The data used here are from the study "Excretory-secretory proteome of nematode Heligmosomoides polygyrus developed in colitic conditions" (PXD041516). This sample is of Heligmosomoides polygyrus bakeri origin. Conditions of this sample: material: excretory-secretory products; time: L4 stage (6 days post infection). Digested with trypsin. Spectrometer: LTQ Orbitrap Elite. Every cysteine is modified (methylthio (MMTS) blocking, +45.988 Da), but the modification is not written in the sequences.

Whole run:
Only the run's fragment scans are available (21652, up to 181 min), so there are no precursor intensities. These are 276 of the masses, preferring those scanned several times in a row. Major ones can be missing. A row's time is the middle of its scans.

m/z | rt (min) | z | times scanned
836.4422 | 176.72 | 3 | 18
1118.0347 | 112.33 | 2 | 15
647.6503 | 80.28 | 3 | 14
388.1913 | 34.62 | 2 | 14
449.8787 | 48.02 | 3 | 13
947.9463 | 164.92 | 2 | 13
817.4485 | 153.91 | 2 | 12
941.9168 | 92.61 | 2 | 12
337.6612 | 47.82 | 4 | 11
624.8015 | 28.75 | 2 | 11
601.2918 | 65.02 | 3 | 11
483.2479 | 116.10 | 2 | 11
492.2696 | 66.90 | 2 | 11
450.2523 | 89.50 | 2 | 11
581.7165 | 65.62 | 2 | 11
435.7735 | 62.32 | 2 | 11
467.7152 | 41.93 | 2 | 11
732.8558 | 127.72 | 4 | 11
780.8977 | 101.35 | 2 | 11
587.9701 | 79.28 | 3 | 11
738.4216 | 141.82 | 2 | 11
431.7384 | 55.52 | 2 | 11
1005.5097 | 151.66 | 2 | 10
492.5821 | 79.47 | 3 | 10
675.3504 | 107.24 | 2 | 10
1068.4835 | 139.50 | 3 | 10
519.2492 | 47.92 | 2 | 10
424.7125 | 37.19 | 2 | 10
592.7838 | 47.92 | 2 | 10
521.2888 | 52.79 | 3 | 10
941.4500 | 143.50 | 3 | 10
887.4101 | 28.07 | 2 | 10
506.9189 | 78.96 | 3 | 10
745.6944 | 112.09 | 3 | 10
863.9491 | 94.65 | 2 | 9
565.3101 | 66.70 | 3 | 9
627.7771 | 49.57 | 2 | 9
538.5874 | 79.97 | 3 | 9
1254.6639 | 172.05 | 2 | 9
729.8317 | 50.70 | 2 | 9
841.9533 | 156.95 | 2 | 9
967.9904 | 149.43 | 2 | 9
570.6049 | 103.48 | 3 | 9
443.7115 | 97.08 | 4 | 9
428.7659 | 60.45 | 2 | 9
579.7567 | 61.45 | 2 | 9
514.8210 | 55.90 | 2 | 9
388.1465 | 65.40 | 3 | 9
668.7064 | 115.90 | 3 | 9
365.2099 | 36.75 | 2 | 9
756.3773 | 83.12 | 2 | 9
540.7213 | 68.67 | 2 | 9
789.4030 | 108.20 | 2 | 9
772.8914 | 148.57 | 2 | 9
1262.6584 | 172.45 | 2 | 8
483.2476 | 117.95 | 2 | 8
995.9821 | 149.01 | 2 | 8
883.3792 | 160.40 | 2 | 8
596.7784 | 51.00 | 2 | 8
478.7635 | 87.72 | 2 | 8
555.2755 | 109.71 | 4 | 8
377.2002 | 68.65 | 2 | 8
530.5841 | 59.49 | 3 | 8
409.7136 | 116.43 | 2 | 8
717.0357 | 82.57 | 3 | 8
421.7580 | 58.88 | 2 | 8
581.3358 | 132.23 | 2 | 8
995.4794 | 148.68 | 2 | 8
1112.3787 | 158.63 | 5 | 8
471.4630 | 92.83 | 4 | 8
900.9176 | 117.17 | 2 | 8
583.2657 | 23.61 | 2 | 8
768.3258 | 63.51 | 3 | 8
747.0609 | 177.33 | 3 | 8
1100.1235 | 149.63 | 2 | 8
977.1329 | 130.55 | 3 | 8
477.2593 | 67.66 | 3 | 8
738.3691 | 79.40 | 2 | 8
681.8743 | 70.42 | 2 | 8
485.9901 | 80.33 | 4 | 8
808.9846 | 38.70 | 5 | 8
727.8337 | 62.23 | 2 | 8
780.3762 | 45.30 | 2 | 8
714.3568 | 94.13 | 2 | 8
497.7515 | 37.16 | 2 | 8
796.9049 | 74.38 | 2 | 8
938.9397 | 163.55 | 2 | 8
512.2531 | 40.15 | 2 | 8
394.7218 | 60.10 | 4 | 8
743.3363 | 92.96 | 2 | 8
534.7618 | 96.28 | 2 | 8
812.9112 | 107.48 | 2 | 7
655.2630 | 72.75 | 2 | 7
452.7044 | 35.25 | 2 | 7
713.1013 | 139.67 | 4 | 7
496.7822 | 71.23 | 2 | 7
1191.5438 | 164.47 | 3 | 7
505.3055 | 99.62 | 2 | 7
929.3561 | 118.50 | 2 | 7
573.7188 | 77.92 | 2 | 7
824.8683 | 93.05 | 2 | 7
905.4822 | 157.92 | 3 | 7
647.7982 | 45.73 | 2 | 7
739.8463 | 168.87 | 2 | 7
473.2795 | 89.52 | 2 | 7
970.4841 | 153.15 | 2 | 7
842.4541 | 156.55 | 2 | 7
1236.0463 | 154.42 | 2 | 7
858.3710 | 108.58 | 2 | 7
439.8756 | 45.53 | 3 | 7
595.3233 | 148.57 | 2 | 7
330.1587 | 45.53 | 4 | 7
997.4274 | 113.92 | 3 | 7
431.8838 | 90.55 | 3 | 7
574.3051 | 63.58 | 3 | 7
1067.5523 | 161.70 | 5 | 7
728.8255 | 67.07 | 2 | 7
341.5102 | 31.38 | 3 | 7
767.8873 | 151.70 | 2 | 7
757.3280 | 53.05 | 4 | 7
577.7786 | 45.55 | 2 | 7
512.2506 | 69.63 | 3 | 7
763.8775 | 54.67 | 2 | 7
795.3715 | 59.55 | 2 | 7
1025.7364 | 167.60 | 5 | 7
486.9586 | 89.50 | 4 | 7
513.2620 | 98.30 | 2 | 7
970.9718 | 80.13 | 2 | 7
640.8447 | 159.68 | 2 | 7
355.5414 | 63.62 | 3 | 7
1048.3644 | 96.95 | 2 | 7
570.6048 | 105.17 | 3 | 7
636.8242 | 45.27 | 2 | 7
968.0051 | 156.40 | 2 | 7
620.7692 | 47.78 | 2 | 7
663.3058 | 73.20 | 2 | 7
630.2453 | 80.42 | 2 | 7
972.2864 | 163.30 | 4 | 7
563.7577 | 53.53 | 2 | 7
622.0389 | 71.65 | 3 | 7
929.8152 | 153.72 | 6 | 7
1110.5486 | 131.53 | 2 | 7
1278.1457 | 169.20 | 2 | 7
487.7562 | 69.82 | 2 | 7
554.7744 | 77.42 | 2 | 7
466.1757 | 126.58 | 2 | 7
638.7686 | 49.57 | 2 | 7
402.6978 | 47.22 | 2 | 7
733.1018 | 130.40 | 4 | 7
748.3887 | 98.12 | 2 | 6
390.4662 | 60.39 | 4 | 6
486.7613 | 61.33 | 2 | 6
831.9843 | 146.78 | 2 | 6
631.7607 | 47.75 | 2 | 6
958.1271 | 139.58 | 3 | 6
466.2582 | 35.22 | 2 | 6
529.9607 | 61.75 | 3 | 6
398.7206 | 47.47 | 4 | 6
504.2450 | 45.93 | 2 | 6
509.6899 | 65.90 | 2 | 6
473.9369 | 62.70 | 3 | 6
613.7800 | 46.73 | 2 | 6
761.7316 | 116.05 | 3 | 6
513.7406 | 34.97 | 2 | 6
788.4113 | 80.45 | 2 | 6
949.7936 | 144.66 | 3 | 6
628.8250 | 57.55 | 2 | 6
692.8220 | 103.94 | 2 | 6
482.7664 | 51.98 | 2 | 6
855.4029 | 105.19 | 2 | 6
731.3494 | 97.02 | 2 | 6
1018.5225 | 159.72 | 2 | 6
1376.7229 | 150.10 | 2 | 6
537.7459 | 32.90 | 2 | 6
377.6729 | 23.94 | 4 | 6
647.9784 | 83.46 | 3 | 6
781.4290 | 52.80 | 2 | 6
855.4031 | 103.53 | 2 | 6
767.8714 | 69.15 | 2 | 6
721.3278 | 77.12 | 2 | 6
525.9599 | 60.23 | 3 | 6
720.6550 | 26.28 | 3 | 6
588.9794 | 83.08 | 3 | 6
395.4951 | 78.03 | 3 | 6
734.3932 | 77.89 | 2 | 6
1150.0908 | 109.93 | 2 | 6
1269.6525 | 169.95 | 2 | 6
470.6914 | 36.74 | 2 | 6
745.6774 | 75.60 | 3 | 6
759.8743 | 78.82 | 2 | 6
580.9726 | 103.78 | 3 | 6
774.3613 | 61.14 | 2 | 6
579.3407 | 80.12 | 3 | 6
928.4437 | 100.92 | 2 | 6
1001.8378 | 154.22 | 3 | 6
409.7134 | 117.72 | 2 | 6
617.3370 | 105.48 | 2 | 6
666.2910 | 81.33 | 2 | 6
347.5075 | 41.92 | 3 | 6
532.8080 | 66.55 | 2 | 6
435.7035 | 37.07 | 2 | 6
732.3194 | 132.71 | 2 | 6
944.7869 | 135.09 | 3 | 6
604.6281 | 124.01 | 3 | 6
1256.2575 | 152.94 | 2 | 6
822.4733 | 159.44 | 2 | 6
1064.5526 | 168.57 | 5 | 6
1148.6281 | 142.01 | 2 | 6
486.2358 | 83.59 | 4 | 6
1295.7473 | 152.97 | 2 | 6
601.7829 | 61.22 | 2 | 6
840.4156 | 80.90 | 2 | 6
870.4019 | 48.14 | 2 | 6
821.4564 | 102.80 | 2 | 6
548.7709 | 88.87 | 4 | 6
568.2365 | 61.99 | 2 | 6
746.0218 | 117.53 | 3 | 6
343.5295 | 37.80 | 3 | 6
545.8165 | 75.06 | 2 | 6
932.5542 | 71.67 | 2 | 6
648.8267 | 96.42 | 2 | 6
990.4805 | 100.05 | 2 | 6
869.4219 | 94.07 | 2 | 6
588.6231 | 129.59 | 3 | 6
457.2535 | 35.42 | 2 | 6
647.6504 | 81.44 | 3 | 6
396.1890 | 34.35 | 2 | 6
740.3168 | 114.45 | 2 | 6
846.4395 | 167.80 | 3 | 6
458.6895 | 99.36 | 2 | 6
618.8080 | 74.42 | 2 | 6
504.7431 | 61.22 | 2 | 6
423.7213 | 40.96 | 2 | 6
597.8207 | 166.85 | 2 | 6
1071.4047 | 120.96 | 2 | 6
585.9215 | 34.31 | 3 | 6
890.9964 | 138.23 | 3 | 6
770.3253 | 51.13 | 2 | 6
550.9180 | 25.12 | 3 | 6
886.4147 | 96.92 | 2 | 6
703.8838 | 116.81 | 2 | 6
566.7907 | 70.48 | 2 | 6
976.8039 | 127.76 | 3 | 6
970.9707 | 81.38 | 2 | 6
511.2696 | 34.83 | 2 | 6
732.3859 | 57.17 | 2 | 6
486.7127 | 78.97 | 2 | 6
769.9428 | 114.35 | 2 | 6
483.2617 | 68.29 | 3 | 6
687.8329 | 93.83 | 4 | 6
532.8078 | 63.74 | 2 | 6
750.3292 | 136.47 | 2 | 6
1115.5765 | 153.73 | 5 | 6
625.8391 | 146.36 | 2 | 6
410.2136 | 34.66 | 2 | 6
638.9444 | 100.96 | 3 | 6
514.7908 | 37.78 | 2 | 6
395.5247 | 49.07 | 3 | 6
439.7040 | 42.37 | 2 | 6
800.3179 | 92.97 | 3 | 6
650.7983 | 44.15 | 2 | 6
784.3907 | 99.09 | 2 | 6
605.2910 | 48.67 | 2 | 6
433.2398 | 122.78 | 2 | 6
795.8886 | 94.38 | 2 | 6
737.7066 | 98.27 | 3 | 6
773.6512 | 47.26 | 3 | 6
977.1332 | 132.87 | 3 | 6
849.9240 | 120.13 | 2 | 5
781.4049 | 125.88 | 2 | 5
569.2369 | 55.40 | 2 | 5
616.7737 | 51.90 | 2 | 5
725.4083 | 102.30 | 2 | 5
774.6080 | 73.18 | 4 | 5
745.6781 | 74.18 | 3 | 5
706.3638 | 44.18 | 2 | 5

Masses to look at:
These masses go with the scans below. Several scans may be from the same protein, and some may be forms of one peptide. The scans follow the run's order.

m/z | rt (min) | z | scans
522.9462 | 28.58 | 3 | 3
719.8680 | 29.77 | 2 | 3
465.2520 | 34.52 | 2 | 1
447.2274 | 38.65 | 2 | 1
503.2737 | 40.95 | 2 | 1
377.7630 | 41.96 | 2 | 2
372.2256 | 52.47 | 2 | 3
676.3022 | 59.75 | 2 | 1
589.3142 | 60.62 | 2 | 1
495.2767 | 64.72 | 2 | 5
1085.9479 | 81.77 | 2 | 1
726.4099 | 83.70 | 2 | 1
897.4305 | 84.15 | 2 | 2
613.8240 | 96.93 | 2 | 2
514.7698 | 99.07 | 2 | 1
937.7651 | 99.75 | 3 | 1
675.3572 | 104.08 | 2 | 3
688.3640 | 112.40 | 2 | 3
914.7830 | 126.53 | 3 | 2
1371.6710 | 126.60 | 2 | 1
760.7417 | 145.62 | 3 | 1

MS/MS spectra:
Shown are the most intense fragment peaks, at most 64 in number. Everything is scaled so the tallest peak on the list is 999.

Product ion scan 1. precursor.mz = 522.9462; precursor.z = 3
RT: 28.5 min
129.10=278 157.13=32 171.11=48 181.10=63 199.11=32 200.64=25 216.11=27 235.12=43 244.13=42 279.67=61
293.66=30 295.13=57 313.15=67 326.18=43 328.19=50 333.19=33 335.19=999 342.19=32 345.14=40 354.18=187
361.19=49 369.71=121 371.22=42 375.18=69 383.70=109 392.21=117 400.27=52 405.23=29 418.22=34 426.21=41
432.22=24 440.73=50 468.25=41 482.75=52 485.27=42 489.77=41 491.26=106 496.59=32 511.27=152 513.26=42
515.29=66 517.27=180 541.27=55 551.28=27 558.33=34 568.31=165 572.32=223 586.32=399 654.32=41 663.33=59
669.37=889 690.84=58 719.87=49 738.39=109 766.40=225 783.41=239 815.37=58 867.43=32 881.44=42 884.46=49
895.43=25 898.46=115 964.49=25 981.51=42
Peak annotations:
ion	m/z
y6(2+)	335.19
y6	669.37
b5	586.32
y1-H2O	129.10
y7	783.41
b7-H2O	766.40
y5	572.32
parent-NH3(3+)	517.27
b5-H2O	568.31
y7(2+)	392.21
b8	898.46
y9(2+)	491.26
internal NTP	313.15
y4	515.29
internal TP-H2O	181.10
y12(2+)	663.33
y9-NH3(2+)	482.75
y3	400.27
b8-H2O(2+)	440.73
y13(2+)	719.87
y8	884.46
y6-H2O(2+)	326.18
b8-NH3	881.44
b4	485.27
y9	981.51
internal PGDR	426.21
b4-NH3	468.25
y12-H2O(2+)	654.32
internal ENT	345.14
a5	558.33
b6-H2O(2+)	333.19
b6(2+)	342.19
internal TP	199.11
y8-NH3	867.43
b5(2+)	293.66
y9-NH3	964.49
y3(2+)	200.64
Rank 1: KIENTPTNPGDRPK (0.99)
Source protein: Peptidyl-prolyl cis-trans isomerase (HPBE_LOCUS18682, A0A183G9Q2)

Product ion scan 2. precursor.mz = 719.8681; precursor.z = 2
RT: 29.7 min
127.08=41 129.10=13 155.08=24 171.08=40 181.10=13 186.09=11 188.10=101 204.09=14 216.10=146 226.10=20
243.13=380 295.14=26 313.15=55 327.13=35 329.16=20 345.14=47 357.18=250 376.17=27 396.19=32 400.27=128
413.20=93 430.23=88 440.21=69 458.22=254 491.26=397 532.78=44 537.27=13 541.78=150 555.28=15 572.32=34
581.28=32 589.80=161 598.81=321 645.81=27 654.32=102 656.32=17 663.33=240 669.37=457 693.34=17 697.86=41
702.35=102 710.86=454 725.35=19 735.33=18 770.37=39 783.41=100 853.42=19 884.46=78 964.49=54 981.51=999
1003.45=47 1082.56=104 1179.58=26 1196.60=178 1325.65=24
Compared with scan 1, this peptide measures about 128.10 Da lighter. The peaks in common include scan 1's y3, y5, y6, y7, y8, y9, y9(2+) and y12(2+). Shifted by that mass: scan 1's b4 to 357.18 (b3 here), b5 to 458.22 (b4 here), b8 to 770.37 (b7 here).
Peak annotations:
ion	m/z
y9	981.51
y6	669.37
parent-H2O(2+)	710.86
y9(2+)	491.26
b2	243.13
y11(2+)	598.81
b4	458.22
b3	357.18
y12(2+)	663.33
y11	1196.60
y11-H2O(2+)	589.80
y10(2+)	541.78
internal NT	216.10
y3	400.27
y10	1082.56
y12-H2O(2+)	654.32
internal NT-CO	188.10
y7	783.41
a4	430.23
y8	884.46
b4-H2O	440.21
internal NTP	313.15
y9-NH3	964.49
internal ENT	345.14
y10-H2O(2+)	532.78
b7	770.37
internal ENT-H2O	327.13
y5	572.32
y11-NH3	1179.58
internal NTP-H2O	295.14
y12	1325.65
internal PG	155.08
b6	656.32
b5	555.28
y1-H2O	129.10
b5-H2O	537.27
Rank 1: IENTPTNPGDRPK (0.99)
Source protein: Peptidyl-prolyl cis-trans isomerase (HPBE_LOCUS18682, A0A183G9Q2)

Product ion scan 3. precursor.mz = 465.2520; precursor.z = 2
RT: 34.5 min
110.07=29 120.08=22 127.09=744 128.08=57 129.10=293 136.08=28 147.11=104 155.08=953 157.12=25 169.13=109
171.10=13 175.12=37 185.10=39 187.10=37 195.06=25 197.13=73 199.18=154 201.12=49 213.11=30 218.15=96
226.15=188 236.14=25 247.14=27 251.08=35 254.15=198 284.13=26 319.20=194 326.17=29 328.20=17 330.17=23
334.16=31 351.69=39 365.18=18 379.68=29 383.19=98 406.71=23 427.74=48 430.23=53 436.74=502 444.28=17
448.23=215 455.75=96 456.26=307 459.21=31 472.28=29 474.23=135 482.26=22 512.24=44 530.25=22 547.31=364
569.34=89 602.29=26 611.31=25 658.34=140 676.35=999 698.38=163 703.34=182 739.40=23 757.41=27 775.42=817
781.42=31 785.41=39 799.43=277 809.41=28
Peak annotations:
ion	m/z
y6	676.35
b2	155.08
y7	775.42
a2	127.09
y8(2+)	436.74
y5	547.31
y1-H2O	129.10
b3	254.15
y3	319.20
a3	226.15
y6-H2O	658.34
y1	147.11
b4	383.19
y2	218.15
y4-H2O	430.23
y8-H2O(2+)	427.74
internal EVET	459.21
internal PVE	326.17
y7-H2O	757.41
b3-H2O	236.14
b6	611.31
y6-NH3(2+)	330.17
b5	482.26
b4-H2O	365.18
Rank 1: GPVEVETAK (0.99)
Source protein: Secreted protein (HPBE_LOCUS25319, A0A183GRK2)

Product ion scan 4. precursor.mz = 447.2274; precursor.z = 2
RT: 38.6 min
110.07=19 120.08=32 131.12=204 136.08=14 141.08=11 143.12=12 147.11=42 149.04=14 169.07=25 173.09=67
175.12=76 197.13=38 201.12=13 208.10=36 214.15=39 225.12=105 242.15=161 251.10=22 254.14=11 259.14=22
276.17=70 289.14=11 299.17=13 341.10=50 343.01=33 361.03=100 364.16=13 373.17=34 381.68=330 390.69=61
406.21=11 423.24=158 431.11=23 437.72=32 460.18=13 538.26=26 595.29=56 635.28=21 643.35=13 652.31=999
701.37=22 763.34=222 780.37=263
Peak annotations:
ion	m/z
y6	652.31
y7-H2O(2+)	381.68
y7	780.37
y7-NH3	763.34
b2	242.15
y3	423.24
b2-NH3	225.12
y1	175.12
y2	276.17
y7(2+)	390.69
y5	595.29
a2	214.15
imm. F	120.08
y4	538.26
y2-NH3	259.14
y6-NH3	635.28
b3	299.17
y3-NH3	406.21
y5-H2O(2+)	289.14
Rank 1: IQGGDFTR (0.99)
Source protein: Peptidyl-prolyl cis-trans isomerase (HPBE_LOCUS18682, A0A183G9Q2)

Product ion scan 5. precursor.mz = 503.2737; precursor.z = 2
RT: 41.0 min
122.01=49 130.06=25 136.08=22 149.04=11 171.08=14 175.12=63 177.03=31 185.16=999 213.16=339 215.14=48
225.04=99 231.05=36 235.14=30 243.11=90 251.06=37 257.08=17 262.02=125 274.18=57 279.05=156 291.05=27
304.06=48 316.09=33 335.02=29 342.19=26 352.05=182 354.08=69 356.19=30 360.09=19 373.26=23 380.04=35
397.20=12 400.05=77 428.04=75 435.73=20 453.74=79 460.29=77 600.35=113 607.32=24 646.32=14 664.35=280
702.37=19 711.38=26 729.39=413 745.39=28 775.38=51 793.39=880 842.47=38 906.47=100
Peak annotations:
ion	m/z
a2	185.16
y7	793.39
y7-CH4SO	729.39
b2	213.16
y6	664.35
y6-CH4SO	600.35
y8	906.47
y8(2+)	453.74
y4	460.29
y1	175.12
y7-H2O	775.38
y8-CH4SO	842.47
y5	607.32
y3	373.26
y7(2+)	397.20
Rank 1: VIEGM[+15.9949]SVVR (0.99)
Source protein: Peptidyl-prolyl cis-trans isomerase (HPBE_LOCUS18682, A0A183G9Q2)

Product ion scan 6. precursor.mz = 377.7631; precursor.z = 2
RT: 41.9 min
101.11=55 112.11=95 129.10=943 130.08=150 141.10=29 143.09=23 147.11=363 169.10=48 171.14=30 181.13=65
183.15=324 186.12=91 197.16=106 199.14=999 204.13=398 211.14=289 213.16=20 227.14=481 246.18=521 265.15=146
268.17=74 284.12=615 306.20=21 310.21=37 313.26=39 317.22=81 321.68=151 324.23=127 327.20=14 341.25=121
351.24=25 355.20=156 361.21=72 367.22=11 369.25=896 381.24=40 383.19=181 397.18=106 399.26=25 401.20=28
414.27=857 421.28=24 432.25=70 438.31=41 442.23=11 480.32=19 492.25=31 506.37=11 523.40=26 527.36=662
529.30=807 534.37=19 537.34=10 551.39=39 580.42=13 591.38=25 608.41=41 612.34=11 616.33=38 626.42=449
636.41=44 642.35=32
Peak annotations:
ion	m/z
y1-H2O	129.10
parent-NH3(2+)	369.25
y6	626.42
y2	204.13
y1	147.11
b4-NH3(2+)	211.14
y2-H2O	186.12
y3	317.22
a1	101.11
b6	608.41
b4	438.31
b5	551.39
internal IPV	310.21
a5	523.40
y4-NH3	399.26
b4-NH3	421.28
b5-NH3	534.37
a6	580.42
Rank 1: KIPVLGK (0.40)
Source protein: EamA domain-containing protein (HPBE_LOCUS4074, A0A3P7WGZ7), if the peptide is right

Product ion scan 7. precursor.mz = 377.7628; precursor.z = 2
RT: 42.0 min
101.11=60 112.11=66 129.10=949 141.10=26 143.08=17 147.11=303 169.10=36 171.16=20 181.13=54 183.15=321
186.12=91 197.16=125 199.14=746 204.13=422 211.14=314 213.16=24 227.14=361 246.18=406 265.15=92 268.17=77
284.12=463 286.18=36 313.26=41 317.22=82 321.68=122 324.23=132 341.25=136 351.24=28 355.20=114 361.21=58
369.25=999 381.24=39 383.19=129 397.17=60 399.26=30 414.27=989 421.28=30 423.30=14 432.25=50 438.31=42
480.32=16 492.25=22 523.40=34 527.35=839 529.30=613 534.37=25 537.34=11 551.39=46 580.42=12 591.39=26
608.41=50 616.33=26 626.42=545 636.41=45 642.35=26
Peak annotations:
ion	m/z
parent-NH3(2+)	369.25
y1-H2O	129.10
y6	626.42
y2	204.13
b4-NH3(2+)	211.14
y1	147.11
y2-H2O	186.12
y3	317.22
a1	101.11
b6	608.41
b5	551.39
b4	438.31
a5	523.40
b4-NH3	421.28
y4-NH3	399.26
b6-NH3	591.39
b5-NH3	534.37
internal IPVL	423.30
a6	580.42
Rank 1: KIPVLGK (0.30)
Source protein: EamA domain-containing protein (HPBE_LOCUS4074, A0A3P7WGZ7), if the peptide is right

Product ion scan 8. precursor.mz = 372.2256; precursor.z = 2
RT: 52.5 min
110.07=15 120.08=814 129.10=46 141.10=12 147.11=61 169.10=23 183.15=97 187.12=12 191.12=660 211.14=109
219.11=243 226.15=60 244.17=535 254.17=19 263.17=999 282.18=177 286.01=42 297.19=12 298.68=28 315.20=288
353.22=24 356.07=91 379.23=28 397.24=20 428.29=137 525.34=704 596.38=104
Peak annotations:
ion	m/z
y2	244.17
b3	315.20
y1	147.11
y2-H2O	226.15
y1-H2O	129.10
b3-H2O	297.19
Rank 1: KSVNAPK (0.45)
Source protein: Transmembrane protein 98 (HPBE_LOCUS21511, A0A183GGC4), if the peptide is right

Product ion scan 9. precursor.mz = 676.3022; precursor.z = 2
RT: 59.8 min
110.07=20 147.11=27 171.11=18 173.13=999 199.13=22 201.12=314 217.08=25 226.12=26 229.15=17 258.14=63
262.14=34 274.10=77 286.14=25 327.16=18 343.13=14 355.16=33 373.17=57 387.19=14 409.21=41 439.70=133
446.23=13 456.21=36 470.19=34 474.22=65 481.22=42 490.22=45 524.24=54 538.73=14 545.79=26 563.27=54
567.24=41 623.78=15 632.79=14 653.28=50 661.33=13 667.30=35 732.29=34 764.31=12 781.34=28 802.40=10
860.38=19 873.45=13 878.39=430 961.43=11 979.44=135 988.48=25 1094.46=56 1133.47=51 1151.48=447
Peak annotations:
ion	m/z
a2	173.13
y10	1151.48
y7	878.39
b2	201.12
y8	979.44
y7(2+)	439.70
internal GDT	274.10
b5	474.22
b3	258.14
b4	373.17
y9	1094.46
y4	524.24
y10-H2O	1133.47
y5	653.28
y8(2+)	490.22
y8-H2O(2+)	481.22
y10-H2O(2+)	567.24
y3	409.21
b5-H2O	456.21
parent-H2O(2+)	667.30
internal PQEDFD	732.29
internal PQED	470.19
y2	262.14
b4-H2O	355.16
y6	781.34
y1	147.11
internal PQ	226.12
internal DT	217.08
internal LGD	286.14
y7-H2O	860.38
internal TPQ	327.16
y11-H2O(2+)	623.78
y9-H2O(2+)	538.73
internal LGDT	387.19
y11(2+)	632.79
a5	446.23
y6-NH3	764.31
y8-H2O	961.43
Rank 1: SLGDTPQEDFDK (0.99)
Source protein: ZnMc domain-containing protein (HPBE_LOCUS19365, A0A183GBA5)

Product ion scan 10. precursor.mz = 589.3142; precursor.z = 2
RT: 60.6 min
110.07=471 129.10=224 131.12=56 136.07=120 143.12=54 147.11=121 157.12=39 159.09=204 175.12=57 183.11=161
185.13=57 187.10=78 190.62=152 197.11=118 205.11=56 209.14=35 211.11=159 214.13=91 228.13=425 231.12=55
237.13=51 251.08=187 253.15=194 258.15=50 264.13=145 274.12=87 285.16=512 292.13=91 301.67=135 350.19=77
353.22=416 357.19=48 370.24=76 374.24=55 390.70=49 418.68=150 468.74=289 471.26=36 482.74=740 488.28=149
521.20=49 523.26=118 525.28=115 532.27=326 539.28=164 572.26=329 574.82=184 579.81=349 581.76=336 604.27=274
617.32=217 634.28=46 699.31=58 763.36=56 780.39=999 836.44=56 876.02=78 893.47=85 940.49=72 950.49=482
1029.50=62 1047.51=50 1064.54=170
Peak annotations:
ion	m/z
y6	780.39
b3	285.16
y8	950.49
b2	228.13
y9	1064.54
b2-NH3	211.11
y4	488.28
y1	147.11
imm. Y	136.07
y7	893.47
y6-NH3	763.36
y3	374.24
y9-NH3	1047.51
internal YENN	521.20
y6(2+)	390.70
Rank 1: LNGIYENNLK (0.99)
Source protein: Pyr_redox_2 domain-containing protein (HPBE_LOCUS23762, A0A183GM42)

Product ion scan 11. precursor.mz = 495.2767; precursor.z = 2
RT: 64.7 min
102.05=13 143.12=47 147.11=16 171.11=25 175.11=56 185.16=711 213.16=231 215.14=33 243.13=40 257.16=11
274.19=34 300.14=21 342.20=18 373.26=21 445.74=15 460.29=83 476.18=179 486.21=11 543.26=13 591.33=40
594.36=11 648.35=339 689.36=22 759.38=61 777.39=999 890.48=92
Compared with scan 5, the neutral mass is about 15.99 Da lighter. Shared peaks include scan 5's b2, y3 and y4. Moved by the same mass, divided by the ion's charge: scan 5's y5 to 591.33, y6 to 648.35, y7 to 777.39, y8 to 890.48, y8(2+) to 445.74.
Peak annotations:
ion	m/z
y7	777.39
a2	185.16
y6	648.35
b2	213.16
y8	890.48
y4	460.29
y7-H2O	759.38
y5	591.33
internal IE	243.13
y2	274.19
internal IE-CO	215.14
y3	373.26
b3	342.20
y8(2+)	445.74
imm. E	102.05
y2-NH3	257.16
Rank 1: VIEGMSVVR (0.99)
Source protein: Peptidyl-prolyl cis-trans isomerase (HPBE_LOCUS18682, A0A183G9Q2)

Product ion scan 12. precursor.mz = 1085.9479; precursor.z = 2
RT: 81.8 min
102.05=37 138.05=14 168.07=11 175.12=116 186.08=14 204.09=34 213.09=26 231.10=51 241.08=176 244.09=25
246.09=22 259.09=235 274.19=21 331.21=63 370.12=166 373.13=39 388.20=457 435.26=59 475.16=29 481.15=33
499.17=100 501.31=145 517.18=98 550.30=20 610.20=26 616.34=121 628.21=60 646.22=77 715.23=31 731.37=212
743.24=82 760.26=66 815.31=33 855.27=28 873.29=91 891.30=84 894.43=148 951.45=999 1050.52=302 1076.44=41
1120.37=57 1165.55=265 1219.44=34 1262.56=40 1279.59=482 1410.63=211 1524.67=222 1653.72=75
Peak annotations:
ion	m/z
y9	951.45
y12	1279.59
y10	1050.52
y11	1165.55
b2	259.09
y14	1524.67
y7	731.37
y13	1410.63
b2-H2O	241.08
b3-H2O	370.12
y8	894.43
y5	501.31
y6	616.34
y1	175.12
b4-H2O	499.17
b4	517.18
b7-H2O	873.29
b7	891.30
b6-NH3	743.24
b5	646.22
y15	1653.72
b6	760.26
y3	331.21
b5-H2O	628.21
b9	1120.37
a2	231.10
parent-H2O(2+)	1076.44
y12-NH3	1262.56
internal EEN	373.13
a1	102.05
b10	1219.44
internal NMND	475.16
internal EN	244.09
internal NM	246.09
y2	274.19
Rank 1: EEEEENMNDVGYDDIGGVR at M+1 (0.99)
Source protein: vesicle-fusing ATPase (HPBE_LOCUS7408, A0A3P7Z3S7)

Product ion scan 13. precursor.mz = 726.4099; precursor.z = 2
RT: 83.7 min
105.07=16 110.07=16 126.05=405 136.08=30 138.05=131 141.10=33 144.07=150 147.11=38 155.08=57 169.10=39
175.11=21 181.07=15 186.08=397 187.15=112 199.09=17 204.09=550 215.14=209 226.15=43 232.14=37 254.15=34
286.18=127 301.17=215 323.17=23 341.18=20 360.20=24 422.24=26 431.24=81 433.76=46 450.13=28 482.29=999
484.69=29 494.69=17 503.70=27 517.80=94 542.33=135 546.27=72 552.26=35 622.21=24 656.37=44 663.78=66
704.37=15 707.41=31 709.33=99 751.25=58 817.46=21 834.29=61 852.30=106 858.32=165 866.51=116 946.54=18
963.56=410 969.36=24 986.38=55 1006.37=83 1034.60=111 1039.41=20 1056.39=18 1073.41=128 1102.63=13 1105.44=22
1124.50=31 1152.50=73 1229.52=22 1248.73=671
Peak annotations:
ion	m/z
y10(2+)	482.29
Y0	1248.73
HexNAc	204.09
y10	963.56
HexNAc-H2O	186.08
b2	215.14
HexNAc fragment	144.07
y6	542.33
HexNAc fragment	138.05
b3	286.18
y9	866.51
y11	1034.60
y11(2+)	517.80
internal PG	155.08
y9(2+)	433.76
y7	656.37
y1	147.11
b7	707.41
internal PPLN	422.24
y10-NH3	946.54
b12	1102.63
Rank 1: T[+203.0794]LAPPLNPGGALK (0.90)
Source protein: ALMS_motif domain-containing protein (HPBE_LOCUS16283, A0A3P8EE50)

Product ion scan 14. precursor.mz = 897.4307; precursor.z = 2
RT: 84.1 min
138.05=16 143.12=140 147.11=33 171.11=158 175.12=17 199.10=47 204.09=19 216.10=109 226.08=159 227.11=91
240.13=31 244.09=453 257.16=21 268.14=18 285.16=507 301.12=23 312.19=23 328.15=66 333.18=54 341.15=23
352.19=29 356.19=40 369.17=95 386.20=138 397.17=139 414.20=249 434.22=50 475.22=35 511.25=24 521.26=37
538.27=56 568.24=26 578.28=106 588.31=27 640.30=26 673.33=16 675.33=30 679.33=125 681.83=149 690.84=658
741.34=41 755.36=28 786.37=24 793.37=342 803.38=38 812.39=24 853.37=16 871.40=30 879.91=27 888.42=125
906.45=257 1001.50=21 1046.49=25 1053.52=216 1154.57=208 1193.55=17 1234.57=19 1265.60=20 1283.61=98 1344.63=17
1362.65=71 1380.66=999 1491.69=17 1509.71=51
Peak annotations:
ion	m/z
y13	1380.66
y13(2+)	690.84
b3	285.16
internal NE	244.09
y8	793.37
y9	906.45
b4	414.20
y10	1053.52
y11	1154.57
internal NE-H2O	226.08
b2	171.11
y13-H2O(2+)	681.83
a2	143.12
b4-NH3	397.17
a4	386.20
y7	679.33
internal NT	216.10
y6	578.28
y12	1283.61
y13-H2O	1362.65
internal PET	328.15
y3	333.18
y14	1509.71
y4	434.22
b7	741.34
y15-H2O(2+)	803.38
y5	521.26
internal PETF	475.22
y1	147.11
y14(2+)	755.36
internal PETFI	588.31
b6	640.30
y15(2+)	812.39
internal NEP	341.15
b9	1001.50
y12-H2O	1265.60
y14-H2O	1491.69
Rank 1: GLNEPETFINTGSTGEK (0.99)
Source protein: ALMS_motif domain-containing protein (HPBE_LOCUS16283, A0A3P8EE50)

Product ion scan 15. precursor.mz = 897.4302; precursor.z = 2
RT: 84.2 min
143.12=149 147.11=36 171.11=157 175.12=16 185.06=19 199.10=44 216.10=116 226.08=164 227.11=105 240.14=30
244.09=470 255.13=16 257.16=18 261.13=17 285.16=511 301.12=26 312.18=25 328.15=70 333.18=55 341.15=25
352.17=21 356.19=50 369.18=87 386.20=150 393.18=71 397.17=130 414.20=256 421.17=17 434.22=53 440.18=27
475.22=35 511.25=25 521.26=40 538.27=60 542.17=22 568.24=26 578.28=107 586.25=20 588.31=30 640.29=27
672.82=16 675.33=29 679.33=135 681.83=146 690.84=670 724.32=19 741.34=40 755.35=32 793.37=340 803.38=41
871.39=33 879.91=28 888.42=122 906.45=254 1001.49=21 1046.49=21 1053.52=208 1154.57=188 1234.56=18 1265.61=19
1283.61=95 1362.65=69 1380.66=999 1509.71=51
The same precursor as scan 14 and at about the same time. The peaks in common include that scan's y9, y10, y11, y12, y13, y13(2+), y14 and y14(2+).
Peak annotations:
ion	m/z
y13	1380.66
y13(2+)	690.84
b3	285.16
internal NE	244.09
y8	793.37
b4	414.20
y9	906.45
y10	1053.52
y11	1154.57
internal NE-H2O	226.08
b2	171.11
a4	386.20
a2	143.12
y13-H2O(2+)	681.83
y7	679.33
b4-NH3	397.17
internal NT	216.10
y6	578.28
y12	1283.61
internal PET	328.15
y13-H2O	1362.65
y3	333.18
y4	434.22
y14	1509.71
y15-H2O(2+)	803.38
y5	521.26
b7	741.34
y1	147.11
internal PETF	475.22
y14(2+)	755.35
b6	640.29
b5	511.25
internal NEP	341.15
b9	1001.49
b7-NH3	724.32
y12-H2O	1265.61
a3	257.16
Rank 1: GLNEPETFINTGSTGEK (0.99)
Source protein: ALMS_motif domain-containing protein (HPBE_LOCUS16283, A0A3P8EE50)

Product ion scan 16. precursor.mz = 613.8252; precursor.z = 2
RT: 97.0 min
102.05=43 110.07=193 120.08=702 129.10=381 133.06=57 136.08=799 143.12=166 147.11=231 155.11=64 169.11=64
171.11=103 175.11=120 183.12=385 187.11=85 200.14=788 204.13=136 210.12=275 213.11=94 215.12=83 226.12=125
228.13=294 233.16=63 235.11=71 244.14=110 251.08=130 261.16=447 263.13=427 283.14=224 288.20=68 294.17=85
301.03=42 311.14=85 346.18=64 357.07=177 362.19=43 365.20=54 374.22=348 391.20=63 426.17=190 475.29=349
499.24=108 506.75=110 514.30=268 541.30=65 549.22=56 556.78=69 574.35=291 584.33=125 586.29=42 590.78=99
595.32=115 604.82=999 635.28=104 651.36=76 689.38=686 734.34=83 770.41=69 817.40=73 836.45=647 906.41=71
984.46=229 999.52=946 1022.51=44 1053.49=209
Peak annotations:
ion	m/z
parent-H2O(2+)	604.82
y9	999.52
imm. Y	136.08
a2	200.14
imm. F	120.08
y7	689.38
y8	836.45
y3	261.16
y5	475.29
b2	228.13
y6	574.35
b2-H2O	210.12
y1	147.11
internal YF-CO	283.14
internal YFD	426.17
y2	204.13
b5-H2O	635.28
internal IG	171.11
internal YF	311.14
b6-H2O	734.34
b3	391.20
Rank 1: QVYFDVTIGGK (0.99)
Source protein: Peptidyl-prolyl cis-trans isomerase (HPBE_LOCUS18682, A0A183G9Q2)

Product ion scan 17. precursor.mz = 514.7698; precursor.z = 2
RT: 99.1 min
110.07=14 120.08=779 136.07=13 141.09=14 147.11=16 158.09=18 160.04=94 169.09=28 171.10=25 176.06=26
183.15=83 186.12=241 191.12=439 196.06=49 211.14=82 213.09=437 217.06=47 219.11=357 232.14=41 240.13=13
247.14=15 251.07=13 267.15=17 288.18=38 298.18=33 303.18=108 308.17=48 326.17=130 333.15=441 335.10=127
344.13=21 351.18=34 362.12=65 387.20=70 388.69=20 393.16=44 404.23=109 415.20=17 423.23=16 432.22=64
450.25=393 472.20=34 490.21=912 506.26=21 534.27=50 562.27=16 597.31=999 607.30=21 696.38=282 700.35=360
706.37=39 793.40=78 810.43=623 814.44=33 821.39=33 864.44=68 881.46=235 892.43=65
Peak annotations:
ion	m/z
y5	597.31
imm. F	120.08
y7	810.43
b3	333.15
a2	191.12
y4	450.25
b2	219.11
y6	696.38
y8	881.46
a4	404.23
y3	303.18
y7-NH3	793.40
y8-NH3	864.44
b4	432.22
y2	232.14
parent-NH3(2+)	506.26
y1-NH3	158.09
b4-NH3	415.20
b5-NH3	562.27
internal VF	247.14
Rank 1: FANVFFAGR (0.99)
Source protein: Secreted protein (HPBE_LOCUS25319, A0A183GRK2)

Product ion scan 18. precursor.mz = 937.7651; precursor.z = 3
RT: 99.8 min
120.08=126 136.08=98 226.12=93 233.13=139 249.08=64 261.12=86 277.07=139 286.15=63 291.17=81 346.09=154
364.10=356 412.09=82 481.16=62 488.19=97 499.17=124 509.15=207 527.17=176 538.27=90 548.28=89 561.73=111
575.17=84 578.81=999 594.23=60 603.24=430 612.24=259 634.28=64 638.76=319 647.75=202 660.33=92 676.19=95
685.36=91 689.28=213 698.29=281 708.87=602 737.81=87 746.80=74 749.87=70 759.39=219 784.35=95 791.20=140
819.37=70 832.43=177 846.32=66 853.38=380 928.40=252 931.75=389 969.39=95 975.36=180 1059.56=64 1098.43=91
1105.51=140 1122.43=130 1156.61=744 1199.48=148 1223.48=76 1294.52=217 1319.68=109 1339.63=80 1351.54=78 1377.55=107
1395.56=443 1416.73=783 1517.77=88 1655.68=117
Peak annotations:
ion	m/z
y11(2+)	578.81
y13	1416.73
y11	1156.61
y13(2+)	708.87
b13	1395.56
b11-H2O(2+)	603.24
parent-H2O(3+)	931.75
b12-H2O(2+)	638.76
b13(2+)	698.29
b11(2+)	612.24
y14(2+)	759.39
b12	1294.52
b13-H2O(2+)	689.28
b9	975.36
y8	832.43
internal PY-CO	233.13
b10	1122.43
imm. F	120.08
b15	1655.68
b10(2+)	561.73
y12	1319.68
b13-H2O	1377.55
imm. Y	136.08
b9(2+)	488.19
internal PQ	226.12
y12(2+)	660.33
y7	685.36
y14	1517.77
b14-H2O(2+)	737.81
internal PY	261.12
y3	291.17
b11	1223.48
b14(2+)	746.80
b8	846.32
y10	1059.56
b2	286.15
Rank 1: ERPAGCGEEFTATPYPQVFHASVGSK (0.99)
Source protein: ZnMc domain-containing protein (HPBE_LOCUS19365, A0A183GBA5)

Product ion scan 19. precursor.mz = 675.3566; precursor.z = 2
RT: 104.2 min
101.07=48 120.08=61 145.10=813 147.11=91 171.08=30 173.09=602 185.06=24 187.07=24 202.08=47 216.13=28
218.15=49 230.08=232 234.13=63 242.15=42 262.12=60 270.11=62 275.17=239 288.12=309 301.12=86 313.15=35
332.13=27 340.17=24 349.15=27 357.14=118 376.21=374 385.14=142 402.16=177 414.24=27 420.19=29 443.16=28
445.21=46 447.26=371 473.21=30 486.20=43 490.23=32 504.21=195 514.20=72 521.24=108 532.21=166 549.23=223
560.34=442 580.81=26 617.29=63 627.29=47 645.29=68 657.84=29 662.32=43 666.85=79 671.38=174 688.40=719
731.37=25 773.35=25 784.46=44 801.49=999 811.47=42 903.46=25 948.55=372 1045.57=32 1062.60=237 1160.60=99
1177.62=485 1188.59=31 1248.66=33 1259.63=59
Peak annotations:
ion	m/z
y8	801.49
a2	145.10
y7	688.40
b2	173.09
y11	1177.62
y6	560.34
y9	948.55
y5	447.26
b3	288.12
y10	1062.60
internal DN	230.08
b5	549.23
b4	402.16
y7-NH3	671.38
b5-NH3	532.21
b4-NH3	385.14
a5	521.24
y11-NH3	1160.60
y1	147.11
parent-NH3(2+)	666.85
b6-NH3	645.29
internal NF-CO	234.13
b3-H2O	270.11
imm. F	120.08
internal NF	262.12
y2	218.15
imm. Q	101.07
internal DN-CO	202.08
y8-NH3	784.46
b6	662.32
y12	1248.66
y10-NH3	1045.57
internal DNFL	490.23
internal QLAT	414.24
y11-NH3(2+)	580.81
b8	903.46
b7-NH3	773.35
internal AD	187.07
Rank 1: TADNFLQLATGAK (0.99)
Source protein: Peptidyl-prolyl cis-trans isomerase (HPBE_LOCUS18682, A0A183G9Q2)

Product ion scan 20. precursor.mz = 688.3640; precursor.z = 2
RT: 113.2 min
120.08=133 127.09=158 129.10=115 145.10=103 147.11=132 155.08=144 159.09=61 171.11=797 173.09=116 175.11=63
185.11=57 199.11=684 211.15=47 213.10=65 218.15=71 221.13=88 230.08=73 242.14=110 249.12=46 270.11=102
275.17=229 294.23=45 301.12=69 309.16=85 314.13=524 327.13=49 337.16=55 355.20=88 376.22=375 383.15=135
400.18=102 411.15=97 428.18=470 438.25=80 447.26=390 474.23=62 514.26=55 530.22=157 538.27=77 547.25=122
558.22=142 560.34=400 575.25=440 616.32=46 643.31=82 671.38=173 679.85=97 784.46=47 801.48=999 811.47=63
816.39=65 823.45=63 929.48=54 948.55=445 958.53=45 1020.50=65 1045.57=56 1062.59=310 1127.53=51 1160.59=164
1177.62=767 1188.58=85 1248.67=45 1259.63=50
Relative to scan 19, the neutral mass is about 26.01 Da heavier. The peaks in common include scan 19's y1, y2, y5, y6, y8, y9, y10 and y11. Shifted by that mass: that scan's b3 to 314.13, b4 to 428.18, b5 to 575.25, b8 to 929.48.
Peak annotations:
ion	m/z
y8	801.48
a2	171.11
y11	1177.62
b3	314.13
b4	428.18
y9	948.55
b5	575.25
y6	560.34
y5	447.26
y4	376.22
y10	1062.59
y3	275.17
y11-NH3	1160.59
internal AT-H2O	155.08
b5-NH3	558.22
imm. F	120.08
y1	147.11
a5	547.25
internal AT	173.09
internal AT-CO	145.10
a4	400.18
parent-NH3(2+)	679.85
b4-NH3	411.15
y2	218.15
b7	816.39
y10-NH3	1045.57
b8	929.48
y8-NH3	784.46
y12-NH3(2+)	616.32
Rank 1: [+26.0157]-TADNFLQLATGAK (0.65)
Source protein: Peptidyl-prolyl cis-trans isomerase (HPBE_LOCUS18682, A0A183G9Q2), if the peptide is right

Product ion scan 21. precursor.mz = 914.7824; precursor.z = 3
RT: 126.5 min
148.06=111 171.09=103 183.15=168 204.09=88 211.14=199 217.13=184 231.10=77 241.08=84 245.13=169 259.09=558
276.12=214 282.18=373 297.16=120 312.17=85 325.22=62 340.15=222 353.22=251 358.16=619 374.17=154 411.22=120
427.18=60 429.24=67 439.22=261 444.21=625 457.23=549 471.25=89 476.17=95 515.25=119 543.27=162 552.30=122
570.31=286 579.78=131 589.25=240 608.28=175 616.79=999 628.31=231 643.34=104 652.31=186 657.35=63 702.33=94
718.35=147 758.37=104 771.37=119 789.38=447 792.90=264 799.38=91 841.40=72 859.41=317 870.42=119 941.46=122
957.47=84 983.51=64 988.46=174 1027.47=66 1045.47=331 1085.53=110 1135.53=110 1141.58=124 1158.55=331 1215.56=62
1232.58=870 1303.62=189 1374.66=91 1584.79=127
Peak annotations:
ion	m/z
y11(2+)	616.79
y11	1232.58
y4	444.21
b3	358.16
b2	259.09
b4	457.23
internal PLA	282.18
b10	1045.47
b11	1158.55
b5	570.31
y15(2+)	792.90
b4-H2O	439.22
internal PLAA	353.22
b3-H2O	340.15
y2	276.12
internal LP	211.14
y12	1303.62
y12(2+)	652.31
internal PF-CO	217.13
y11-NH3(2+)	608.28
y9	988.46
internal PF	245.13
internal LP-CO	183.15
internal PFE	374.17
internal PFETDK	718.35
y15	1584.79
b5-H2O	552.30
internal PAQ	297.16
y5	515.25
y1	148.06
y10	1135.53
y7	758.37
y6	643.34
y13	1374.66
b2-H2O	241.08
a2	231.10
b8-H2O	841.40
a4	429.24
b6	657.35
y11-NH3	1215.56
y4-NH3	427.18
Rank 1: EEVVISDSGELPLAAPFETDKAPAQE (0.99)
Source protein: Peptidyl-prolyl cis-trans isomerase (HPBE_LOCUS18682, A0A183G9Q2)

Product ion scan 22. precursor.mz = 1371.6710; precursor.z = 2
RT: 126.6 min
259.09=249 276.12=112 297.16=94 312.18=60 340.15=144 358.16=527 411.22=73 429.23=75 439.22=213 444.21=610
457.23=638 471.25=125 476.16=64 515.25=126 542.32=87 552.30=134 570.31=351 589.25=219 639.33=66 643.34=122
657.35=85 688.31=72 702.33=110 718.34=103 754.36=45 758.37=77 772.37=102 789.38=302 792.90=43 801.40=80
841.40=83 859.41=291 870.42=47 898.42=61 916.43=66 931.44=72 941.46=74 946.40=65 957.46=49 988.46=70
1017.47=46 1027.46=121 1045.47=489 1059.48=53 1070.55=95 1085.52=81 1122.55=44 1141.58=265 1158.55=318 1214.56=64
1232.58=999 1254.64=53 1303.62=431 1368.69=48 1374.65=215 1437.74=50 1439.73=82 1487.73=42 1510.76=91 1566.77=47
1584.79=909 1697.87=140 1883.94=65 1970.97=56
Same neutral mass as scan 21, in a different charge state and at about the same time. Recurring here: that scan's y6, y7, y9, y11, y12, y13, y15 and y15(2+).
Peak annotations:
ion	m/z
y11	1232.58
y15	1584.79
b4	457.23
y4	444.21
b3	358.16
b10	1045.47
y12	1303.62
b5	570.31
b11	1158.55
b8	859.41
b2	259.09
y13	1374.65
b4-H2O	439.22
b3-H2O	340.15
y16	1697.87
b5-H2O	552.30
y5	515.25
y6	643.34
b10-H2O	1027.46
y2	276.12
internal PFETDK	718.34
b7	772.37
internal PAQ	297.16
b15	1510.76
a5	542.32
b6	657.35
b8-H2O	841.40
b14	1439.73
y7	758.37
a4	429.23
y9	988.46
b6-H2O	639.33
b9	916.43
b18	1883.94
y11-H2O	1214.56
b9-H2O	898.42
y19	1970.97
b13	1368.69
y15-H2O	1566.77
a10	1017.47
b7-H2O	754.36
y15(2+)	792.90
y14	1487.73
Rank 1: EEVVISDSGELPLAAPFETDKAPAQE (0.99)
Source protein: Peptidyl-prolyl cis-trans isomerase (HPBE_LOCUS18682, A0A183G9Q2)

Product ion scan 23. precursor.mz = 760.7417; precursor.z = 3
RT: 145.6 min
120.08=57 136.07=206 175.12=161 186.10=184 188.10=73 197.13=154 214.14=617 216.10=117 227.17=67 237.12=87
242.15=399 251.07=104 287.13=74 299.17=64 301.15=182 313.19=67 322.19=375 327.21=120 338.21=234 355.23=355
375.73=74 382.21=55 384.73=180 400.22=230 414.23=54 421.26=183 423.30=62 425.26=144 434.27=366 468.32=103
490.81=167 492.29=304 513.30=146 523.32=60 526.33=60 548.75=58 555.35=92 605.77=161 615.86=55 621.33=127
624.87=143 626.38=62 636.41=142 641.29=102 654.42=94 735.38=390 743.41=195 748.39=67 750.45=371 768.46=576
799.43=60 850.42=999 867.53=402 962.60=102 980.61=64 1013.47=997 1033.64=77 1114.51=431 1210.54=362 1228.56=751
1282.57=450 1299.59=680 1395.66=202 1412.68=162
Peak annotations: no ion series assigned
Rank 1: none found

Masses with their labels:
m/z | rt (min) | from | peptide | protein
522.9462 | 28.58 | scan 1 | KIENTPTNPGDRPK | Peptidyl-prolyl cis-trans isomerase (A0A183G9Q2)
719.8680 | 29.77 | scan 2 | IENTPTNPGDRPK | Peptidyl-prolyl cis-trans isomerase (A0A183G9Q2)
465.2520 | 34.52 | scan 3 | GPVEVETAK | Secreted protein (A0A183GRK2)
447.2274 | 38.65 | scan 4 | IQGGDFTR | Peptidyl-prolyl cis-trans isomerase (A0A183G9Q2)
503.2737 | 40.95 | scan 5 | VIEGM[+15.9949]SVVR | Peptidyl-prolyl cis-trans isomerase (A0A183G9Q2)
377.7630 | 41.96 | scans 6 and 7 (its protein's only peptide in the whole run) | KIPVLGK (only a guess) | EamA domain-containing protein (A0A3P7WGZ7), if the peptide is right (rests on one peptide)
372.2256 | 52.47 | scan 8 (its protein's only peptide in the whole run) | KSVNAPK (only a guess) | Transmembrane protein 98 (A0A183GGC4), if the peptide is right (rests on one peptide)
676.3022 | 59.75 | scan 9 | SLGDTPQEDFDK | ZnMc domain-containing protein (A0A183GBA5)
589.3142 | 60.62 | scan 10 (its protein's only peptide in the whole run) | LNGIYENNLK | Pyr_redox_2 domain-containing protein (A0A183GM42) (rests on one peptide)
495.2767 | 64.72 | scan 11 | VIEGMSVVR | Peptidyl-prolyl cis-trans isomerase (A0A183G9Q2)
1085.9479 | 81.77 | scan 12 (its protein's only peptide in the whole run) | EEEEENMNDVGYDDIGGVR at M+1 | vesicle-fusing ATPase (A0A3P7Z3S7) (rests on one peptide)
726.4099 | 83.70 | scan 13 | T[+203.0794]LAPPLNPGGALK | ALMS_motif domain-containing protein (A0A3P8EE50)
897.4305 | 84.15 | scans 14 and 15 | GLNEPETFINTGSTGEK | ALMS_motif domain-containing protein (A0A3P8EE50)
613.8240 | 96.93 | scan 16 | QVYFDVTIGGK | Peptidyl-prolyl cis-trans isomerase (A0A183G9Q2)
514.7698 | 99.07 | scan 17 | FANVFFAGR | Secreted protein (A0A183GRK2)
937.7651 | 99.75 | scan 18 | ERPAGCGEEFTATPYPQVFHASVGSK | ZnMc domain-containing protein (A0A183GBA5)
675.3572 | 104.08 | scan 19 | TADNFLQLATGAK | Peptidyl-prolyl cis-trans isomerase (A0A183G9Q2)
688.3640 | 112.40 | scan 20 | [+26.0157]-TADNFLQLATGAK (uncertain) | Peptidyl-prolyl cis-trans isomerase (A0A183G9Q2), if the peptide is right
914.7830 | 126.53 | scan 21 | EEVVISDSGELPLAAPFETDKAPAQE | Peptidyl-prolyl cis-trans isomerase (A0A183G9Q2)
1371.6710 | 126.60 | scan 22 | EEVVISDSGELPLAAPFETDKAPAQE | Peptidyl-prolyl cis-trans isomerase (A0A183G9Q2)
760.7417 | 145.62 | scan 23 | unassigned | -

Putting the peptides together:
- Scans 1, 2, 4, 5, 11, 16, 19, 21 and 22: 7 peptides of Peptidyl-prolyl cis-trans isomerase (HPBE_LOCUS18682, A0A183G9Q2). These scans cover residues 27-37, 76-88, 106-113 and 176-224 of its 224 residues. Scan 20 may belong here too.
- Scans 3 and 17: 2 peptides of Secreted protein (HPBE_LOCUS25319, A0A183GRK2). These scans cover residues 29-37 and 73-81 of its 128 residues.
- Scans 9 and 18: 2 peptides of ZnMc domain-containing protein (HPBE_LOCUS19365, A0A183GBA5). These scans cover residues 238-275 of its 396 residues.
- Scans 13, 14 and 15: 2 peptides of ALMS_motif domain-containing protein (HPBE_LOCUS16283, A0A3P8EE50). These scans cover residues 247-263 and 656-668 of its 745 residues.